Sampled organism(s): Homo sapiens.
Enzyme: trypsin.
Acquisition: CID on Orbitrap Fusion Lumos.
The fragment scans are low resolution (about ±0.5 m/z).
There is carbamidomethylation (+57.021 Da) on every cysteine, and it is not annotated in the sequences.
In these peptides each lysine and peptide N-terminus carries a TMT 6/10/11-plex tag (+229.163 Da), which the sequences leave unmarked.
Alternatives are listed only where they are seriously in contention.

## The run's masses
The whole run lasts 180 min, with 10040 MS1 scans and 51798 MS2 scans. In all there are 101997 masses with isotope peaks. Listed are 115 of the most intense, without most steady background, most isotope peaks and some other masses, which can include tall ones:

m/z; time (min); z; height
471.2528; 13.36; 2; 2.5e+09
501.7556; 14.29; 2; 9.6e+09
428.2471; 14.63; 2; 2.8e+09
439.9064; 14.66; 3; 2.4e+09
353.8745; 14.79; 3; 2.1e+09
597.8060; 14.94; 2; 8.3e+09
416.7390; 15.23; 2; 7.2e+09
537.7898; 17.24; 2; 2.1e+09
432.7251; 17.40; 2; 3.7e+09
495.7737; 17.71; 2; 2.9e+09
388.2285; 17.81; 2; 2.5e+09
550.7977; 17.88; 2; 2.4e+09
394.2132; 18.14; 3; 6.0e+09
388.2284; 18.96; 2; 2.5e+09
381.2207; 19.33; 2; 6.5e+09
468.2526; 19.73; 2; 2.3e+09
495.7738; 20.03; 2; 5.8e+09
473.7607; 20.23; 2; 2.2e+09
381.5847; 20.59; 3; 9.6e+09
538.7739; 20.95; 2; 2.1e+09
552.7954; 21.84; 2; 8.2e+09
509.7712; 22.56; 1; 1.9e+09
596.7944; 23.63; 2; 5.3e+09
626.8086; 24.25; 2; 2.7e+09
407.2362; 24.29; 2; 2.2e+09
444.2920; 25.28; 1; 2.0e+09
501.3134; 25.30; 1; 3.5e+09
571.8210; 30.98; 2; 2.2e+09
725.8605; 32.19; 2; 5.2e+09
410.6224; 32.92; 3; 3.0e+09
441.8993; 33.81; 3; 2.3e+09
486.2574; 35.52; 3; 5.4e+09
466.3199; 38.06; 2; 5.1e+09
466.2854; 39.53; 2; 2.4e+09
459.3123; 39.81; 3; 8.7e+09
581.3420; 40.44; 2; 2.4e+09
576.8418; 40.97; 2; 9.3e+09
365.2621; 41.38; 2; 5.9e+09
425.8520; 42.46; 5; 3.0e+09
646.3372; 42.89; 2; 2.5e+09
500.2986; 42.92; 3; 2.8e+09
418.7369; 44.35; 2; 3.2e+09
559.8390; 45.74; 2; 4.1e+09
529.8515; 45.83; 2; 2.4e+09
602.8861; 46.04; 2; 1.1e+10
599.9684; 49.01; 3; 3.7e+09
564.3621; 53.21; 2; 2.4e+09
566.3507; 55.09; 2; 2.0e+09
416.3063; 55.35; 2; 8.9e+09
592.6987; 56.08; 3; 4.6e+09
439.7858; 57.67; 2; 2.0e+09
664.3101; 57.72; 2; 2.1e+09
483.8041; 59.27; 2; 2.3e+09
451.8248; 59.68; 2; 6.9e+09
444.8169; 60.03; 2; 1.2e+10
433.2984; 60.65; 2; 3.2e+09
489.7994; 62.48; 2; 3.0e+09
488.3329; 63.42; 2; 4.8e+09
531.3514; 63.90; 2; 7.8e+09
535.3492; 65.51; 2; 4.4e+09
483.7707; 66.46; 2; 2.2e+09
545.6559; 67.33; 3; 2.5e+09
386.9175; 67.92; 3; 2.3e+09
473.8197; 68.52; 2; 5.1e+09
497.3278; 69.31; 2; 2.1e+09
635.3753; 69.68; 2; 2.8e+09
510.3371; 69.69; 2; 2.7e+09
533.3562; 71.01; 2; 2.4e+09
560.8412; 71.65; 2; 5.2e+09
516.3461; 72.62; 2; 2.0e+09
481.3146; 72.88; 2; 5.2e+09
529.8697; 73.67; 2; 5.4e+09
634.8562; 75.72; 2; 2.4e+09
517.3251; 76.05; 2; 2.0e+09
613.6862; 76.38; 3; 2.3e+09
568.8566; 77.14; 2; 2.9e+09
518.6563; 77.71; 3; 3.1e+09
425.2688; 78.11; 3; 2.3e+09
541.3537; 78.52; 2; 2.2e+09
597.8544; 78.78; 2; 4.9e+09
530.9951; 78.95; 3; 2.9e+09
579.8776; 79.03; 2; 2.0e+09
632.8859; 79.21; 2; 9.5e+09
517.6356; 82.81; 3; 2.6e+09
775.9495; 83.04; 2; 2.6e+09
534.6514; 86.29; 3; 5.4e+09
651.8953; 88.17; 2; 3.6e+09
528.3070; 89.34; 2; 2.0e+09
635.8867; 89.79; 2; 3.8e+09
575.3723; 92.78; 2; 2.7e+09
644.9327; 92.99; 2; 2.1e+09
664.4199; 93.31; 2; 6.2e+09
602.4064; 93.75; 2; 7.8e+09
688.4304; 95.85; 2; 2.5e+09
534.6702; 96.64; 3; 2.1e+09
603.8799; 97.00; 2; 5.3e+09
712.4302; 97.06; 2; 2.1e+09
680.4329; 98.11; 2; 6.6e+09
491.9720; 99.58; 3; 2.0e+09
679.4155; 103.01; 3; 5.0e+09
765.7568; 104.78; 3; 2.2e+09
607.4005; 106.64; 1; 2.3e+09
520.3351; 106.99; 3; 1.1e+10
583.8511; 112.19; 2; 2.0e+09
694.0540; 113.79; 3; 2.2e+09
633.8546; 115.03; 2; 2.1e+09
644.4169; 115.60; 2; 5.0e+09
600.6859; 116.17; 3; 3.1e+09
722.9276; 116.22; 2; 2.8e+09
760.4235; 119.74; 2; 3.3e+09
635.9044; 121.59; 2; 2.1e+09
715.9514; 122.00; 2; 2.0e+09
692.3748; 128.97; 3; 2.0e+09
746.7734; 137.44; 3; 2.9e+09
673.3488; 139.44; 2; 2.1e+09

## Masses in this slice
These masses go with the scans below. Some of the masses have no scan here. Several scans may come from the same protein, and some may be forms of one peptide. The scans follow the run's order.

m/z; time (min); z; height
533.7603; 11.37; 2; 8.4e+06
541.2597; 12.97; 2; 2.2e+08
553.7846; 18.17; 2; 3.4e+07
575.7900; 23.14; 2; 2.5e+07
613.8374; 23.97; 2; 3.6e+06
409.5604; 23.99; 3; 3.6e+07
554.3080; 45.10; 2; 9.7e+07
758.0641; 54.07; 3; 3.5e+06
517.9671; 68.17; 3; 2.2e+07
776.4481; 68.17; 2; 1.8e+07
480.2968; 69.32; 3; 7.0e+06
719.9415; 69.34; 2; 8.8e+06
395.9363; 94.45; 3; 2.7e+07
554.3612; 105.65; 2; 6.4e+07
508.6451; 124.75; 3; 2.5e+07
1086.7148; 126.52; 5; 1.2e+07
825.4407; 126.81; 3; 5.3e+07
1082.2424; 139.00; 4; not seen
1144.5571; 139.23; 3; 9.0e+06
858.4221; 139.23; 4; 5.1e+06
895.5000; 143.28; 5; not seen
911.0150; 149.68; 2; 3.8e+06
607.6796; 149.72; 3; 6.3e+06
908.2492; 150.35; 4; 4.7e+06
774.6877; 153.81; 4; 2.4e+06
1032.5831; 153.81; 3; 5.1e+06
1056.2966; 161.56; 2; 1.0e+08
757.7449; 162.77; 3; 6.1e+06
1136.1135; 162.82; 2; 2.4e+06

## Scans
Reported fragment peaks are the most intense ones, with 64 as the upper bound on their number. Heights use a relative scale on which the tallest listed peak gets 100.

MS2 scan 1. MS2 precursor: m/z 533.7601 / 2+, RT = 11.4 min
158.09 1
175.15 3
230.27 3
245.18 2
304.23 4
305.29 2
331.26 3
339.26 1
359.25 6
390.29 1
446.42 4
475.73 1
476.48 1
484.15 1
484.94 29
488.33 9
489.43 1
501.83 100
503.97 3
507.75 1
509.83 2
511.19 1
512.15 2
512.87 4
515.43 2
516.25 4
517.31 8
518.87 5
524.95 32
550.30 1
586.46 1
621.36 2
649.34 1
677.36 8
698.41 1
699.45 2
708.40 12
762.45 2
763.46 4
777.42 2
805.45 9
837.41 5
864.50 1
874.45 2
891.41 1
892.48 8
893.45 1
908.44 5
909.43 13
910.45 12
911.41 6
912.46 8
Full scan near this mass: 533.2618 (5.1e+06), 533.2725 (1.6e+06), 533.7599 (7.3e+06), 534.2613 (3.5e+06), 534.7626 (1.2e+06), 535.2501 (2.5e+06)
Suggested sequence: ESACQSR (99%)
From: Cyclic AMP-dependent transcription factor ATF-6 alpha (ATF6, P18850) (or a close relative)
Fragment ions: y1 (175.15) | a1 (331.26) | b1 (359.25) | b2 (446.42) | b3 (517.31) | precursor-H2O^2 (524.95) | y5 (621.36) | b4 (677.36) | y6 (708.40) | b5 (805.45) | b6 (892.48) | b6+i (893.45)

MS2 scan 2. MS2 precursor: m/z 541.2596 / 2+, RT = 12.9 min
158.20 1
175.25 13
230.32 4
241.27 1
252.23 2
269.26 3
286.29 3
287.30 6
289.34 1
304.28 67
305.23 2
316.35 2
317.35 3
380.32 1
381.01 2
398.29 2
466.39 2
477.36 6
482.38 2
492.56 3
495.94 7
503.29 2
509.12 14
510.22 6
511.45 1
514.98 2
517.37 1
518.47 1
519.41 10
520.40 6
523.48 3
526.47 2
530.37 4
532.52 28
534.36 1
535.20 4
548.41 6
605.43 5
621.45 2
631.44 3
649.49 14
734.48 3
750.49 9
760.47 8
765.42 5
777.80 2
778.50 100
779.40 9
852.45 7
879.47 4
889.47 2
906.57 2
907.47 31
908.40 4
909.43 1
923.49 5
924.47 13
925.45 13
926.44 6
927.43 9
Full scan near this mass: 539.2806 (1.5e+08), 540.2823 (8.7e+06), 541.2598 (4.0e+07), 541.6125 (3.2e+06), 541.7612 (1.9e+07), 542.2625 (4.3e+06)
Suggested sequence: SCATEER (99%)
From: NPC intracellular cholesterol transporter 1 (NPC1, O15118)
Fragment ions: y1 (175.25) | y2-H2O (286.29) | y2-NH3 (287.30) | y2 (304.28) | b1 (317.35) | b2 (477.36) | b3-H2O (530.37) | precursor-H2O^2 (532.52) | b3 (548.41) | y5 (605.43) | b4-H2O (631.44) | b4 (649.49) | a5 (750.49) | b5-H2O (760.47) | y6 (765.42) | b5 (778.50) | b5+i (779.40) | b6 (907.47) | b6+i (908.40)

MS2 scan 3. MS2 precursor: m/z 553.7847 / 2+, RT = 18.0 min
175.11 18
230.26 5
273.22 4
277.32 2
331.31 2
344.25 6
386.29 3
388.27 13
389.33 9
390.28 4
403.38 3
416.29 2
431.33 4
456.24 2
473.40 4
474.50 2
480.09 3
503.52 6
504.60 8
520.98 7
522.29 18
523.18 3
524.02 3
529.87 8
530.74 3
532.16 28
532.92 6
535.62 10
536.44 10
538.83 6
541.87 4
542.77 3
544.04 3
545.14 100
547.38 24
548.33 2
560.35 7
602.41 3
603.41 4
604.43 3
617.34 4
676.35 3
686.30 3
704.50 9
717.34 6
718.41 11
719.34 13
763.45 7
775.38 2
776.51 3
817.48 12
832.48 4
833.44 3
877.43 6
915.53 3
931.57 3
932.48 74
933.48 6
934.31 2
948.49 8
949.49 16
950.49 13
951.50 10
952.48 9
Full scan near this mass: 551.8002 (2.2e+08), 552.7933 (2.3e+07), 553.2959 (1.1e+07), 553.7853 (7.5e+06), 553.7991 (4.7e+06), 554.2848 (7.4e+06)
Suggested sequence: NSEGSLDR (99%)
From: Ubiquitin carboxyl-terminal hydrolase 11 (USP11, P51784)
Fragment ions: y1 (175.11) | y2-NH3 (273.22) | b1 (344.25) | y3-NH3 (386.29) | b2 (431.33) | precursor-H2O^2 (545.14) | y5 (547.38) | y5+i (548.33) | b3 (560.35) | b4 (617.34) | y6 (676.35) | b5-H2O (686.30) | b5 (704.50) | y7 (763.45) | b6 (817.48) | b7-NH3 (915.53) | b7 (932.48) | b7+i (933.48)

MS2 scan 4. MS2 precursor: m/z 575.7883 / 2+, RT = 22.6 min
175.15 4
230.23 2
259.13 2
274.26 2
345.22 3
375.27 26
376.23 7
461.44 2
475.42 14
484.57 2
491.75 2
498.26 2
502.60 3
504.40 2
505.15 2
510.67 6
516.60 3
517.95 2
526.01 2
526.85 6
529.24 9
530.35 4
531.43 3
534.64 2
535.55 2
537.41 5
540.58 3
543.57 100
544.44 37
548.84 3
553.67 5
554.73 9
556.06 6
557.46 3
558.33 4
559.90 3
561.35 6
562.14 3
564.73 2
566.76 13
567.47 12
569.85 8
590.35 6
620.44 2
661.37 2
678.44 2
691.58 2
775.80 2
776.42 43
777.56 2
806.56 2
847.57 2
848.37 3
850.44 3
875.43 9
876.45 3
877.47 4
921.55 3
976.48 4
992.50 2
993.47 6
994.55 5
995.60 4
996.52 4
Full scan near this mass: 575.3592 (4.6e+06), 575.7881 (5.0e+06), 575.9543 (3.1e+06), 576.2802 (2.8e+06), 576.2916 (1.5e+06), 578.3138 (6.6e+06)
Suggested sequence: ACEADVTR (99%)
From: DNA mismatch repair protein Mlh3 (MLH3, Q9UHC1)
Fragment ions: y1 (175.15) | y3 (375.27) | y3+i (376.23) | y5 (561.35) | precursor-H2O^2 (566.76) | b3 (590.35) | b4 (661.37) | b5 (776.42) | b5+i (777.56) | y7 (850.44) | b6 (875.43) | b6+i (876.45) | b7 (976.48)

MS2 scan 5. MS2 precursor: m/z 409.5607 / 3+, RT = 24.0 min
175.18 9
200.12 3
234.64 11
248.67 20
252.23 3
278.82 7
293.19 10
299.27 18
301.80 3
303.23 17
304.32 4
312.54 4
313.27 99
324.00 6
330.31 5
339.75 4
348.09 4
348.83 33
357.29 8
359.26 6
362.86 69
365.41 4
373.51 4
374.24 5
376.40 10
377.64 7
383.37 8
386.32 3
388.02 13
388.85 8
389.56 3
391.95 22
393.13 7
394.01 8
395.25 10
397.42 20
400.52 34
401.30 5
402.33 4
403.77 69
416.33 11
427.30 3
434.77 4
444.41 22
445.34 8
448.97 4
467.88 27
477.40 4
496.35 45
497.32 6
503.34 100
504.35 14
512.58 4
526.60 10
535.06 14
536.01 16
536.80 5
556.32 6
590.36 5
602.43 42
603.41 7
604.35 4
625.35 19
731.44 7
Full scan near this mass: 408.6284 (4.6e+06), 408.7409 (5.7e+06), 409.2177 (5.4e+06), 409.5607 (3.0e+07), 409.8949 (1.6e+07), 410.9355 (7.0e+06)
Suggested sequence: EHEVSIQR (99%)
From: Golgin subfamily A member 4 (GOLGA4, Q13439)
Fragment ions: y1 (175.18) | b2^2 (248.67) | y4^2 (252.23) | y5^2 (301.80) | y2 (303.23) | b3^2 (313.27) | y6-H2O^2 (357.29) | b1 (359.26) | b4^2 (362.86) | b5-H2O^2 (397.42) | precursor-H2O^3 (403.77) | y3 (416.33) | y7^2 (434.77) | b2 (496.35) | b2+i (497.32) | y4 (503.34) | y4+i (504.35) | y5 (602.43) | y5+i (603.41) | b3 (625.35) | y6 (731.44)

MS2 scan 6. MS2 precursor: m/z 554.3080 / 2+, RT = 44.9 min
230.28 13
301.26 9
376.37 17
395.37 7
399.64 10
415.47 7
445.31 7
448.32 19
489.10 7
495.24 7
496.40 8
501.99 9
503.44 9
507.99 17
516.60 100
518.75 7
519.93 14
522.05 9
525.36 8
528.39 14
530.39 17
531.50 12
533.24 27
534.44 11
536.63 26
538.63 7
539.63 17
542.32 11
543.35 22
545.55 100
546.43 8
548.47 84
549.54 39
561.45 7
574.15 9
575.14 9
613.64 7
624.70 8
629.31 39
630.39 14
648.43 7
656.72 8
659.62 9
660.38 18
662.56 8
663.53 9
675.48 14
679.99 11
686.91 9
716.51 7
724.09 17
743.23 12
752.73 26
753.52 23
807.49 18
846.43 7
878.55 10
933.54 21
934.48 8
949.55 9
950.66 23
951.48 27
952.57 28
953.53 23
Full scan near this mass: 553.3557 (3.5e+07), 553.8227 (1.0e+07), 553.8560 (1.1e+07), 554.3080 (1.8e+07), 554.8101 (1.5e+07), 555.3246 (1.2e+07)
Suggested sequence: AFLNNGSR (80%)
From: Serine/threonine-protein phosphatase 4 regulatory subunit 3A (PPP4R3A, Q6IN85), if the peptide is right
Fragment ions: b1 (301.26) | b2 (448.32) | b3-H2O (543.35) | precursor-H2O^2 (545.55) | b3 (561.45) | y6 (660.38) | b4 (675.48) | y7 (807.49) | b6 (846.43) | b7 (933.54) | b7+i (934.48)

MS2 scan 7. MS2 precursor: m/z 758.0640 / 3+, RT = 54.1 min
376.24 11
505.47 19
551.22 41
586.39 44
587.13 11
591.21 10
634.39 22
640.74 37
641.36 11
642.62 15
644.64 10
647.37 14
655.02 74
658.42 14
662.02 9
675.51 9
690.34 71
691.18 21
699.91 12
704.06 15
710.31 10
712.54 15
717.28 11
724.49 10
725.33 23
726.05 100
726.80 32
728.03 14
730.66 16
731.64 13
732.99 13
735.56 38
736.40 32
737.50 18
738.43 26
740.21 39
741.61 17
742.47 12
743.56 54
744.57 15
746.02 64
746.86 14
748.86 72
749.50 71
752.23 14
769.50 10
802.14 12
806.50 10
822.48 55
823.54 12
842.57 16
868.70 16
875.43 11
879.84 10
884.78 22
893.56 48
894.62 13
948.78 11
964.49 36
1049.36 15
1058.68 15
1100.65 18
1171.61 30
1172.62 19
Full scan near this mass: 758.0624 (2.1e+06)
Suggested sequence: RELDVEEAHAASTEEK (99%)
From: m7GpppX diphosphatase (DCPS, Q96C86)
Fragment ions: y1 (376.24) | y2 (505.47) | y8^2 or b7^2 (551.22) | b8^2 (586.39) | y3 (634.39) | b9^2 (655.02) | b10^2 (690.34) | b11^2 (726.05) | y4 (735.56) | b4 (743.56) | b4+i (744.57) | precursor-H2O^3 (752.23) | b12^2 (769.50) | y5 (822.48) | y5+i (823.54) | b5 (842.57) | b14-H2O^2 or y6-H2O (875.43) | b14^2 (884.78) | y6 (893.56) | y6+i (894.62) | y7 (964.49) | b7 (1100.65) | b8 (1171.61)

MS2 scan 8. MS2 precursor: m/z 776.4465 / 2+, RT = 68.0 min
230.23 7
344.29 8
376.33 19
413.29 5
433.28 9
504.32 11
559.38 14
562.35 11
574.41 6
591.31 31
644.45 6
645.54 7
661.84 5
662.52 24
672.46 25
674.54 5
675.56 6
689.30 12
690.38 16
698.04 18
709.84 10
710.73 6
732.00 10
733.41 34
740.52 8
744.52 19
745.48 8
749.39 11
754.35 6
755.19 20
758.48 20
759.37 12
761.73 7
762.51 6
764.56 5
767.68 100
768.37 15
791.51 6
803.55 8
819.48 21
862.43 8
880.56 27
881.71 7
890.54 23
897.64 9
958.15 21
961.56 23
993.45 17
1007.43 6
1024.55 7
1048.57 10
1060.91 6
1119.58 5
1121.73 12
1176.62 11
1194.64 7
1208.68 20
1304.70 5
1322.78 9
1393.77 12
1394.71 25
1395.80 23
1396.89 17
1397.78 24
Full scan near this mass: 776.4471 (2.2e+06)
Suggested sequence: NSQLFAASQK (99%)
From: Chromodomain Y-like protein (CDYL, Q9Y232)
Fragment ions: b1 (344.29) | y1 (376.33) | b2-H2O (413.29) | y2 (504.32) | b3 (559.38) | y3-NH3 (574.41) | y3 (591.31) | y4-NH3 (645.54) | y4 (662.52) | b4 (672.46) | y5 (733.41) | precursor-H2O^2 (767.68) | a5 (791.51) | b5 (819.48) | y6 (880.56) | y6+i (881.71) | b6 (890.54) | b7 (961.56) | b8 (1048.57) | y8 (1121.73) | b9 (1176.62) | y9 (1208.68)

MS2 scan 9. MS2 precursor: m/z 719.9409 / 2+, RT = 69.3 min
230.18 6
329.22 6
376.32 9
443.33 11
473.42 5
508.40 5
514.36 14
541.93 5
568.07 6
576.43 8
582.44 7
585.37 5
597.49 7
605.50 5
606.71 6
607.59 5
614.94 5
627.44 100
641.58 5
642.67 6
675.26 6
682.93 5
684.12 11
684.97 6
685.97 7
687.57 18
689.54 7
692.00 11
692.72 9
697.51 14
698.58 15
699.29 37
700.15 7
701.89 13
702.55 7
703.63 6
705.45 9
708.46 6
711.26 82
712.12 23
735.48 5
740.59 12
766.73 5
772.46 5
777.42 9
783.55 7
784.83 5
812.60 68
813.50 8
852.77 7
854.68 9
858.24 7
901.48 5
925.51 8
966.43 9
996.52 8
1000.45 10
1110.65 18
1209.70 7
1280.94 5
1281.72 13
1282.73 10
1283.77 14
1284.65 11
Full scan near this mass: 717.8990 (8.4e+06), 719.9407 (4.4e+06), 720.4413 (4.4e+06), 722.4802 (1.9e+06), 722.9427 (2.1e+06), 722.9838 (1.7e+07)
Suggested sequence: VNAANLPGPK (99%)
From: Terminal uridylyltransferase 4 (TUT4, Q5TAX3)
Fragment ions: b1 (329.22) | y1 (376.32) | b2 (443.33) | y2 (473.42) | b3 (514.36) | b4 (585.37) | y4 (627.44) | b5 (699.29) | b5+i (700.15) | precursor-H2O^2 (711.26) | y5 (740.59) | b6 (812.60) | b6+i (813.50) | y6 (854.68) | y7 (925.51) | y9 (1110.65)

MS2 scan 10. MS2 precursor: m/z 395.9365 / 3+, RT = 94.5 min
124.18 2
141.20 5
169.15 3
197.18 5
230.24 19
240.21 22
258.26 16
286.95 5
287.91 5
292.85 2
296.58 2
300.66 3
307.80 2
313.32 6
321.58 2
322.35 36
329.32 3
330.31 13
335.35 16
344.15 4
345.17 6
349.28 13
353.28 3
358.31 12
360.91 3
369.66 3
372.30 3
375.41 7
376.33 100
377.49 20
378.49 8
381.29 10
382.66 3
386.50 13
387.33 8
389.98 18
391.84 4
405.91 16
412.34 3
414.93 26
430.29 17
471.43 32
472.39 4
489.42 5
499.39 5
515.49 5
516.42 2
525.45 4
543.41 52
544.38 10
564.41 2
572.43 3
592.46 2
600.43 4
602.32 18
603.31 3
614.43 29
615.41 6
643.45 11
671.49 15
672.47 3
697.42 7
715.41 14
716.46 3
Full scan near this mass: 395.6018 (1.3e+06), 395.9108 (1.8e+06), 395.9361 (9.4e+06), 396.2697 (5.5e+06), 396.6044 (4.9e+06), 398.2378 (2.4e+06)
Suggested sequence: GPSLLLK (80%) or VTLPGLK (10%)
From: Terminal uridylyltransferase 4 (TUT4, Q5TAX3), if the peptide is right
Fragment ions, assuming the first: b5^2 (349.28) | y4^2 or y1-H2O (358.31) | y1 (376.33) | y1+i (377.49) | precursor-H2O^3 (389.98) | b6^2 (405.91) | b3 or y2-H2O (471.43) | y2 (489.42) | y3 (602.32) | y3+i (603.31) | b5 (697.42) | y4 (715.41) | y4+i (716.46)

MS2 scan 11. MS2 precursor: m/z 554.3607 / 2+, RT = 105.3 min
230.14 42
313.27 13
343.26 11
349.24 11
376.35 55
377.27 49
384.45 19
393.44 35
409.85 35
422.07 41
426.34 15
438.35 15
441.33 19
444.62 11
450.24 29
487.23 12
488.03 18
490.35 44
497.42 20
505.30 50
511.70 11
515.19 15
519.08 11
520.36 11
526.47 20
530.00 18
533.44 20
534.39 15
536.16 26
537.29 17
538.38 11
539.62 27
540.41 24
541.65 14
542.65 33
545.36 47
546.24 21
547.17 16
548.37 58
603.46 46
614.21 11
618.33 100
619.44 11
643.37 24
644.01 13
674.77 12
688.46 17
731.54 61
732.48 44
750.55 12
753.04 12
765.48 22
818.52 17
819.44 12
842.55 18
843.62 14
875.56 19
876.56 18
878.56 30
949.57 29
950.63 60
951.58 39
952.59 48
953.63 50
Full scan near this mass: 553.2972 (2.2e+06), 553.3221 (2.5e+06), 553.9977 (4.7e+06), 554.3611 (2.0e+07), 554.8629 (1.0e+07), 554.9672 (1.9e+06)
Suggested sequence: unidentified

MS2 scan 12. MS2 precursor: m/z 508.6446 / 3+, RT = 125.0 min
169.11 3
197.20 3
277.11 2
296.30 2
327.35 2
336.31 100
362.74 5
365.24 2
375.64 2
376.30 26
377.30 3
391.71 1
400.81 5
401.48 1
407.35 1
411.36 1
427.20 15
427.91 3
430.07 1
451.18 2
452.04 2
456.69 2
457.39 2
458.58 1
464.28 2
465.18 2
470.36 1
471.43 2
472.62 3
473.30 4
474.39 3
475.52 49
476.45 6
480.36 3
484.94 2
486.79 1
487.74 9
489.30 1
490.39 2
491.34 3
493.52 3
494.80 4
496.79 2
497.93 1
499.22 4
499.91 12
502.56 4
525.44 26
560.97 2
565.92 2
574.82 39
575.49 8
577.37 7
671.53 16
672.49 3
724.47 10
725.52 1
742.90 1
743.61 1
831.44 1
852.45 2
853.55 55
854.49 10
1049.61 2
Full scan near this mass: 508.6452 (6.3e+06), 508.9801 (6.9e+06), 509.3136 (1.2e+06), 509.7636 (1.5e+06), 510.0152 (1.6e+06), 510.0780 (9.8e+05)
Suggested sequence: SFLFEPVVK (99%)
From: Serine/threonine-protein phosphatase 4 regulatory subunit 3A (PPP4R3A, Q6IN85)
Fragment ions: y4^2 (336.31) | b4^2 (362.74) | y1 (376.30) | y1+i (377.30) | y5^2 (400.81) | b5^2 (427.20) | y2 (475.52) | y2+i (476.45) | b7^2 (525.44) | b8-H2O^2 (565.92) | b8^2 (574.82) | b3 (577.37) | y4 (671.53) | y4+i (672.49) | b4 (724.47) | b4+i (725.52) | b5 (853.55) | b5+i (854.49) | b7 (1049.61)

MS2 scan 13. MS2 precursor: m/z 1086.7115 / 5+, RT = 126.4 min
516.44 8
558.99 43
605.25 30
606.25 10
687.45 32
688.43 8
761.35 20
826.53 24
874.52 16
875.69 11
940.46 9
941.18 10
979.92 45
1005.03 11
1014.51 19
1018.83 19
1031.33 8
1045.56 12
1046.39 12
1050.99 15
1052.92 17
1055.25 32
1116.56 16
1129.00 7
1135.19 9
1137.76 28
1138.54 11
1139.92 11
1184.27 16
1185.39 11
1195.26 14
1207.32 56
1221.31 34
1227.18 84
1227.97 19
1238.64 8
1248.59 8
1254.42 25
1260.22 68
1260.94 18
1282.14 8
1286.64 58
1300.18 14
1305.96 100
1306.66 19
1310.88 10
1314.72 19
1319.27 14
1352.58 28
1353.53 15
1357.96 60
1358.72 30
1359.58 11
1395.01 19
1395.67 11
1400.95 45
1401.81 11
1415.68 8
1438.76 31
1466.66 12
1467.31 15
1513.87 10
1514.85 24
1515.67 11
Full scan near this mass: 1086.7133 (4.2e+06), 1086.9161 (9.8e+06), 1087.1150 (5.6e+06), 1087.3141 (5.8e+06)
Suggested sequence: GQENSLCWTALDKNEGEM[Oxidation]ITSKDNLEDETEDDDLFETEFR picked at isotope +2 (50%) or MENGVLGNALEGVHVEEEEGEKTEDESLVENNDNIDEEAREELR picked at isotope +2 (10%)
From: 5'-3' exoribonuclease 1 (XRN1, Q8IZH2), if the peptide is right
Fragment ions, assuming the first: a3 (516.44) | y18^2 (1116.56) | y10 (1286.64) | y11 (1415.68)

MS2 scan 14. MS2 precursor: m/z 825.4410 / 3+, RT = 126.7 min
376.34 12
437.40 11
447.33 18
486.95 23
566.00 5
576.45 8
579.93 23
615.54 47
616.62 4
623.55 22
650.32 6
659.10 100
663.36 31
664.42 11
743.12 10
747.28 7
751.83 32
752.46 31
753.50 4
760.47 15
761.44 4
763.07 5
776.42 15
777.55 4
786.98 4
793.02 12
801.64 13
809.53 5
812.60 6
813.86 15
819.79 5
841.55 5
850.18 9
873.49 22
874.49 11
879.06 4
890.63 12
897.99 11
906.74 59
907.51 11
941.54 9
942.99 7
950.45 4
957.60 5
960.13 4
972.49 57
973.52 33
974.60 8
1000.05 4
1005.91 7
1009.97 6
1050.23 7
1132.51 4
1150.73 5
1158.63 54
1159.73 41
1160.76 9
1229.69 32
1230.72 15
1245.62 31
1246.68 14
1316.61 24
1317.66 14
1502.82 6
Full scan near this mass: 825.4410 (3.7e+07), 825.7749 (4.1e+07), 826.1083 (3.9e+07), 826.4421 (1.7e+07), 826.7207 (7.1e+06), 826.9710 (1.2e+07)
Suggested sequence: DNLGMLVWSPNQNLSEAK (99%)
From: REST corepressor 1 (RCOR1, Q9UKL0)
Fragment ions: y1 (376.34) | b6^2 (437.40) | y2 (447.33) | b7^2 (486.95) | y3 (576.45) | b8^2 (579.93) | y9^2 (615.54) | b9^2 (623.55) | y10^2 (659.10) | y4 (663.36) | y4+i (664.42) | y11-H2O^2 (743.12) | y11^2 (751.83) | b5 (760.47) | b5+i (761.44) | y5 (776.42) | y5+i (777.55) | y12^2 (801.64) | b13^2 (850.18) | b6 (873.49) | b6+i (874.49) | y6 (890.63) | b14^2 (906.74) | y15-H2O^2 (942.99) | b15^2 (950.45) | b7 (972.49) | b7+i (973.52) | b17^2 (1050.23) | y8 (1132.51) | b8 (1158.63) | b8+i (1159.73) | y9 (1229.69) | y9+i (1230.72) | b9 (1245.62) | b9+i (1246.68) | y10 (1316.61) | y10+i (1317.66) | y11 (1502.82)

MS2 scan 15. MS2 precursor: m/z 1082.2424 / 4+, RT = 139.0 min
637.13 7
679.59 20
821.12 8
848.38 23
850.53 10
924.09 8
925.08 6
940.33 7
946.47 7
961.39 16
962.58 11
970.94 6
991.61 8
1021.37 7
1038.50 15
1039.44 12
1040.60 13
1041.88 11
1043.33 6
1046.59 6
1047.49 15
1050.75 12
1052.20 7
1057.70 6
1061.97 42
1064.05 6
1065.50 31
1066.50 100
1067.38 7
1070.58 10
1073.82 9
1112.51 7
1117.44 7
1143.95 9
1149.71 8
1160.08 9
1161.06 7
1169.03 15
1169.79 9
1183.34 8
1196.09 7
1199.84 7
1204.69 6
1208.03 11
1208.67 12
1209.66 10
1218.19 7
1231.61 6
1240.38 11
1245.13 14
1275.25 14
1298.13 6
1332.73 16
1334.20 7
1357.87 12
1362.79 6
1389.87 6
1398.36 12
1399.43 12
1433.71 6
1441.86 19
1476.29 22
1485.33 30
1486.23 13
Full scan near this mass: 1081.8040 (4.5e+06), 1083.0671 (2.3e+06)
Suggested sequence: DPSVDITQDLVDESEEERFDDMSSPGLELPSCELSR (90%)
From: Serine/threonine-protein phosphatase 4 regulatory subunit 3A (PPP4R3A, Q6IN85)
Fragment ions: y12^2 (679.59) | y7 (848.38) | y8 (961.39) | y8+i (962.58) | b18^2 (1143.95) | b19-H2O^2 (1208.67) | b20^2 (1275.25) | b21^2 (1332.73) | y12 (1357.87) | b22^2 (1398.36) | b23^2 (1441.86) | b24-H2O^2 (1476.29) | b24^2 (1485.33)

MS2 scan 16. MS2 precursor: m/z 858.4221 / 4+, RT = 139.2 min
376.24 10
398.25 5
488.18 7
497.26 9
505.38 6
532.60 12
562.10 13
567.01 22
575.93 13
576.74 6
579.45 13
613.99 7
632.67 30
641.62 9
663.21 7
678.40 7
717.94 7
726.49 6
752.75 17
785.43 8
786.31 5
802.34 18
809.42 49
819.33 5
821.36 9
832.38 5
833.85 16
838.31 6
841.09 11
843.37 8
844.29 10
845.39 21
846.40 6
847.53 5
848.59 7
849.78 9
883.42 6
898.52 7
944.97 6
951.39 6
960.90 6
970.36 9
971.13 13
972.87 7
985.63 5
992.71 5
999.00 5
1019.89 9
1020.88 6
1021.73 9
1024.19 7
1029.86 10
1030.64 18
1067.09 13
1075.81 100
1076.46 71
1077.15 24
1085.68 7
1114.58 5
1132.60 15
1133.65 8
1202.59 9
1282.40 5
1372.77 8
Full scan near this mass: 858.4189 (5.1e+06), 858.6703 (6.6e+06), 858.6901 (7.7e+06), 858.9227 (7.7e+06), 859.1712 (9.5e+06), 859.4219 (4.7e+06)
Suggested sequence: QVLTSSFASMPLPGSGETPTVDTIDSYMNR (90%)
From: High mobility group protein 20A (HMG20A, Q9NP66)
Fragment ions: b9^2 (575.93) | y6 (785.43) | y6+i (786.31) | y14^2 (821.36) | y15-H2O^2 (841.09) | b6 (845.39) | b6+i (846.40) | y15^2 (849.78) | y7 (898.52) | y18^2 (970.36) | b7 (992.71) | y20^2 (1075.81) | y9 (1114.58) | b9-H2O or y21-NH3^2 (1132.60)

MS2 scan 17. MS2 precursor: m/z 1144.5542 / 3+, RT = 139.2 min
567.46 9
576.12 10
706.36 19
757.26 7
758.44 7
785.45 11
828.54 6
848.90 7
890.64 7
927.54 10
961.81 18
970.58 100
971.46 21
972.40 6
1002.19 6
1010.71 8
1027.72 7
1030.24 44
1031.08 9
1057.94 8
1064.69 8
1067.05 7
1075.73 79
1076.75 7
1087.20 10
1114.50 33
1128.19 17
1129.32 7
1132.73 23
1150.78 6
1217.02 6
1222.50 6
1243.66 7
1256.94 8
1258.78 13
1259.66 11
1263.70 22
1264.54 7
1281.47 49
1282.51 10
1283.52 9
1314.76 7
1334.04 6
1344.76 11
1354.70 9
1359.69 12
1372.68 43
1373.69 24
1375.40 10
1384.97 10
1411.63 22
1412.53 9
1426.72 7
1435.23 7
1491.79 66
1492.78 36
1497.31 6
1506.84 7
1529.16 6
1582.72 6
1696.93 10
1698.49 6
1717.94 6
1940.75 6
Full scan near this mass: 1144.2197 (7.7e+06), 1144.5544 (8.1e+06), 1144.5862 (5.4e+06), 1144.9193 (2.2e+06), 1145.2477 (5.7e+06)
Suggested sequence: unidentified

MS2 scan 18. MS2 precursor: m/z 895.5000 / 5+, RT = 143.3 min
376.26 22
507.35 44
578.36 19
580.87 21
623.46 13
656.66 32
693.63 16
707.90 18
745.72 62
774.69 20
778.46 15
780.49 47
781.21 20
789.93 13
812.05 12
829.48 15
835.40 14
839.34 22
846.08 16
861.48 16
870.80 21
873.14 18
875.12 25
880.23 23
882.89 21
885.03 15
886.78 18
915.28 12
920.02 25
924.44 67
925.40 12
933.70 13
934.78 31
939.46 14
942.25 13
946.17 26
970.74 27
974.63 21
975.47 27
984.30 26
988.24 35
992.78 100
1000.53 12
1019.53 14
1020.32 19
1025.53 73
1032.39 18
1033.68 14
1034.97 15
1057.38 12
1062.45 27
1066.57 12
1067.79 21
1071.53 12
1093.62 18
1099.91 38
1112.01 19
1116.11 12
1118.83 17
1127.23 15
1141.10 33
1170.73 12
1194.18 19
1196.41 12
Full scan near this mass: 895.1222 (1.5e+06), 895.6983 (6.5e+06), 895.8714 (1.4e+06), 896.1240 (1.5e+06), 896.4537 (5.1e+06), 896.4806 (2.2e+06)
Suggested sequence: unassigned

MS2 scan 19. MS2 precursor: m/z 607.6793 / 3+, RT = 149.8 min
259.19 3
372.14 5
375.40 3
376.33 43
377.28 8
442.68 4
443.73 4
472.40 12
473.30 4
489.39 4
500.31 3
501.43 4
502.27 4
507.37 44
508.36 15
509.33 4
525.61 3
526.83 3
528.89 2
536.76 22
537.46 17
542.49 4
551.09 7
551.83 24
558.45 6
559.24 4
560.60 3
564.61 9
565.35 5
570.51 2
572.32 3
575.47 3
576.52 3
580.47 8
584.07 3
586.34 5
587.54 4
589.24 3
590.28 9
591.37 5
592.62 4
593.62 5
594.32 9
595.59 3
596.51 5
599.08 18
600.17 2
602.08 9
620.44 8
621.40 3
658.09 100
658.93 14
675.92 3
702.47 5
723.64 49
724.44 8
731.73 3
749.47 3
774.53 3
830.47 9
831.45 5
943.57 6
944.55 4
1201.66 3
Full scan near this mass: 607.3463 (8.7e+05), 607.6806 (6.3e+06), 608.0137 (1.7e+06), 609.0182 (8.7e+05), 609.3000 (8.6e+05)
Suggested sequence: ELMVQLEELMK (99%)
From: Dystrobrevin beta (DTNB, O60941)
Fragment ions: y1 (376.33) | y1+i (377.28) | b2 or b6^2 (472.40) | y2-H2O (489.39) | y2 (507.37) | y2+i (508.36) | b7^2 (536.76) | y7^2 (560.60) | a3 (575.47) | y3 (620.44) | y3+i (621.40) | b9^2 (658.09) | b4 (702.47) | b10^2 (723.64) | y4 (749.47) | b5 (830.47) | b5+i (831.45) | b6 (943.57) | b6+i (944.55) | b8 (1201.66)

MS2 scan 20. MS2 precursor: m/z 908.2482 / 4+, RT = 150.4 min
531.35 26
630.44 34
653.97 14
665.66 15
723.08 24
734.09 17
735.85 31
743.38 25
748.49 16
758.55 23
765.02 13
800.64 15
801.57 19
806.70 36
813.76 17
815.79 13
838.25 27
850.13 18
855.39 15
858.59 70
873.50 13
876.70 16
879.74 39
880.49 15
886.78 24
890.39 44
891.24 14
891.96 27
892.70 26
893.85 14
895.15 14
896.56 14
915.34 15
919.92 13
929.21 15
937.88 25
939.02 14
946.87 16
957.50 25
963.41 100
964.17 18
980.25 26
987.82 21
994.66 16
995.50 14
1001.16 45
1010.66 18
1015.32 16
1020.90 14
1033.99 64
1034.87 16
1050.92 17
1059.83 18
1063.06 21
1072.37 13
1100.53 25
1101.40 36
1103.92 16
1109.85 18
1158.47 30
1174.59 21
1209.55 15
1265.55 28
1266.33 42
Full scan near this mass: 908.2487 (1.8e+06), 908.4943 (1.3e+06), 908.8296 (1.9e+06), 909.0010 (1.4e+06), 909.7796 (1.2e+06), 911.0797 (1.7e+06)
Suggested sequence: NIIGSSPVADFSAIKELDTLNNEIVDLQR (90%)
From: Epidermal growth factor receptor substrate 15 (EPS15, P42566)
Fragment ions: y4 (531.35) | y5 (630.44) | y6 (743.38) | b6 or b14^2 (801.57) | b15^2 (980.25) | y15^2 (1015.32) | y9 (1100.53) | b17^2 (1101.40)

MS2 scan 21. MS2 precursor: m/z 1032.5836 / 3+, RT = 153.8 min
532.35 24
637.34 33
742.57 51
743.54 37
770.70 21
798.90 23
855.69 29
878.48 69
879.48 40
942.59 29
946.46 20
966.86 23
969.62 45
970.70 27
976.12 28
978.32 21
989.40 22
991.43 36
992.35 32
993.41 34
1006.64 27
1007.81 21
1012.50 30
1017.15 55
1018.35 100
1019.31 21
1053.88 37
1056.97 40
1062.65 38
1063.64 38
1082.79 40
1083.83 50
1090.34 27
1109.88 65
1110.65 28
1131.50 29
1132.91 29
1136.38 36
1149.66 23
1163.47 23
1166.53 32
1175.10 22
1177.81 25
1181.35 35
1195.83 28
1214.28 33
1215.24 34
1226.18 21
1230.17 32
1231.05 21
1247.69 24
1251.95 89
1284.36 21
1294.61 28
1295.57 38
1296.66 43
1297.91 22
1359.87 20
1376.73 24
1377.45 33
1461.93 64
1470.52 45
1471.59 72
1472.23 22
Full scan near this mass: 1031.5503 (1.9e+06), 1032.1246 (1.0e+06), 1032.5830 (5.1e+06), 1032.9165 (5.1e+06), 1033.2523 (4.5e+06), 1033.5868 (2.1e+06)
Suggested sequence: DYELQLASYTSGLETLLNIPIKR (99%)
From: Desmoplakin (DSP, P15924)
Fragment ions: y2 (532.35) | b3 (637.34) | y4 (742.57) | y12^2 (798.90) | y5 (855.69) | b5 (878.48) | b5+i (879.48) | y6 (969.62) | y6+i (970.70) | b6 (991.43) | b7 (1062.65) | y7 (1082.79) | y18^2 (1109.88) | b8 (1149.66) | b19^2 or y8-H2O (1177.81) | y8 (1195.83) | b20^2 (1226.18) | y20^2 (1230.17) | b9-H2O or y21^2 (1294.61) | y22^2 (1376.73)

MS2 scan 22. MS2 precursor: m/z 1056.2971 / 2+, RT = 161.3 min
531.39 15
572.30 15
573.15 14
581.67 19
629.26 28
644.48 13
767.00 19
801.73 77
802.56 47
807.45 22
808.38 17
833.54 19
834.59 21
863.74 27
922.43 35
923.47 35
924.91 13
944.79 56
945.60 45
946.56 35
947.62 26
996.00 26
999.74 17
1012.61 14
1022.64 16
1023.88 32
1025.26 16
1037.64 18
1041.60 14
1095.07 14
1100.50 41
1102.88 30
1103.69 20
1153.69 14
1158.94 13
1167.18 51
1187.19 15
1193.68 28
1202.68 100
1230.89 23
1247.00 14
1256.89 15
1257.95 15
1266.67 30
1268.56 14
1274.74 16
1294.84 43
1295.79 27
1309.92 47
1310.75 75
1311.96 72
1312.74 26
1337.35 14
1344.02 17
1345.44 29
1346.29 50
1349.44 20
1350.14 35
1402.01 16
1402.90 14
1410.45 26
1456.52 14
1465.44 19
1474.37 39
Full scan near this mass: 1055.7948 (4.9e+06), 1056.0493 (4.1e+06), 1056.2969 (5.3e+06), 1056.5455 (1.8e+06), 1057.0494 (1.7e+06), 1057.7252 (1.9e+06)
Suggested sequence: unknown

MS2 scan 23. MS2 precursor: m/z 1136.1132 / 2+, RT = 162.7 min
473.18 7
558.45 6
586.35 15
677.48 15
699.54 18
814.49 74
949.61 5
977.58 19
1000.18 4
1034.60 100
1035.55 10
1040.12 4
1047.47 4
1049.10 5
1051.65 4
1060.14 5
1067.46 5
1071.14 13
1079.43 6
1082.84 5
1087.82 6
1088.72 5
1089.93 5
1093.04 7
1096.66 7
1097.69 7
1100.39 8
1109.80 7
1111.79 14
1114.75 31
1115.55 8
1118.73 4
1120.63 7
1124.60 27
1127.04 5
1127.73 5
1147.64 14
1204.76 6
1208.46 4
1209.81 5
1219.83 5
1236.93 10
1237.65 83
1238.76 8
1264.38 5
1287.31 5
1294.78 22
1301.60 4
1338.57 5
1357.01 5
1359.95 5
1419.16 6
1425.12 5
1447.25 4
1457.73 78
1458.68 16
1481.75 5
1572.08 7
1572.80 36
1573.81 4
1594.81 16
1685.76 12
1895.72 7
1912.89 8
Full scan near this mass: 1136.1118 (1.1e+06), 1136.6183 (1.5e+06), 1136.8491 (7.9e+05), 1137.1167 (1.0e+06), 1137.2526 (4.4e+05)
Suggested sequence: ENLIDYFIPFLPLEYR (99%)
From: Torsin-3A (TOR3A, Q9H497)
Fragment ions: b2 (473.18) | a3 (558.45) | b3 (586.35) | y5 (677.48) | b4 (699.54) | b5 (814.49) | a6 (949.61) | b6 (977.58) | y8 (1034.60) | y8+i (1035.55) | a7 (1096.66) | b7 (1124.60) | precursor-H2O^2 (1127.04) | y9 (1147.64) | b8 (1237.65) | b8+i (1238.76) | y10 (1294.78) | y11 (1457.73) | y11+i (1458.68) | b10 (1481.75) | y12 (1572.80) | y12+i (1573.81) | b11 (1594.81) | y13 (1685.76) | y15 (1912.89)

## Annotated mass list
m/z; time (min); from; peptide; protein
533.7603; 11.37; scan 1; ESACQSR; ATF6 (or a close relative)
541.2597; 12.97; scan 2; SCATEER; NPC1
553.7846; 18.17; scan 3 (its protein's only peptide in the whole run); NSEGSLDR; USP11 (rests on one peptide)
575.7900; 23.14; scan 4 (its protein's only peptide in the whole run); ACEADVTR; MLH3 (rests on one peptide)
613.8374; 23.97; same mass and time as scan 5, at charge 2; EHEVSIQR; GOLGA4
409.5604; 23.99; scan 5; EHEVSIQR; GOLGA4
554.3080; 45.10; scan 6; AFLNNGSR (uncertain); PPP4R3A, if the peptide is right
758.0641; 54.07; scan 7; RELDVEEAHAASTEEK; DCPS
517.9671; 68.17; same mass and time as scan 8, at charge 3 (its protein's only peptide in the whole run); NSQLFAASQK; CDYL (rests on one peptide)
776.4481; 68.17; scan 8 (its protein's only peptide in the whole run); NSQLFAASQK; CDYL (rests on one peptide)
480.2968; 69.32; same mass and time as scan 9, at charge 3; VNAANLPGPK; TUT4
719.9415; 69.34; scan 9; VNAANLPGPK; TUT4
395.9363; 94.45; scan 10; GPSLLLK (uncertain); TUT4, if the peptide is right
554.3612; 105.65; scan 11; unknown; -
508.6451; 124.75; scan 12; SFLFEPVVK; PPP4R3A
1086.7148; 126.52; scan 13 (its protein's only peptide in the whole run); GQENSLCWTALDKNEGEM[Oxidation]ITSKDNLEDETEDDDLFETEFR picked at isotope +2 (only a guess); XRN1, if the peptide is right (rests on one peptide)
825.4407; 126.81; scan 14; DNLGMLVWSPNQNLSEAK; RCOR1
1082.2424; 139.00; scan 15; DPSVDITQDLVDESEEERFDDMSSPGLELPSCELSR; PPP4R3A
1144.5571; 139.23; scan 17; unknown; -
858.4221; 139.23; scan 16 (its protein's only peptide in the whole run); QVLTSSFASMPLPGSGETPTVDTIDSYMNR; HMG20A (rests on one peptide)
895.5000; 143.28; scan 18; unknown; -
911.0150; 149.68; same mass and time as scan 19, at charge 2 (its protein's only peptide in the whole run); ELMVQLEELMK; DTNB (rests on one peptide)
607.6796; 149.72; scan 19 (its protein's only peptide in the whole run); ELMVQLEELMK; DTNB (rests on one peptide)
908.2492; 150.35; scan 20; NIIGSSPVADFSAIKELDTLNNEIVDLQR; EPS15
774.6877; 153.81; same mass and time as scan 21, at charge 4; DYELQLASYTSGLETLLNIPIKR; DSP
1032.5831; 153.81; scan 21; DYELQLASYTSGLETLLNIPIKR; DSP
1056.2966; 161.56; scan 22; unknown; -
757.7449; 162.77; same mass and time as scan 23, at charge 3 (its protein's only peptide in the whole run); ENLIDYFIPFLPLEYR; TOR3A (rests on one peptide)
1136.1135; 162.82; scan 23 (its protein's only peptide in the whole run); ENLIDYFIPFLPLEYR; TOR3A (rests on one peptide)

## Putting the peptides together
- Scans 12 and 15: 2 peptides of Serine/threonine-protein phosphatase 4 regulatory subunit 3A (PPP4R3A, Q6IN85). These scans cover residues 104-139 and 577-585 of its 833 residues. Scan 6 may belong here too.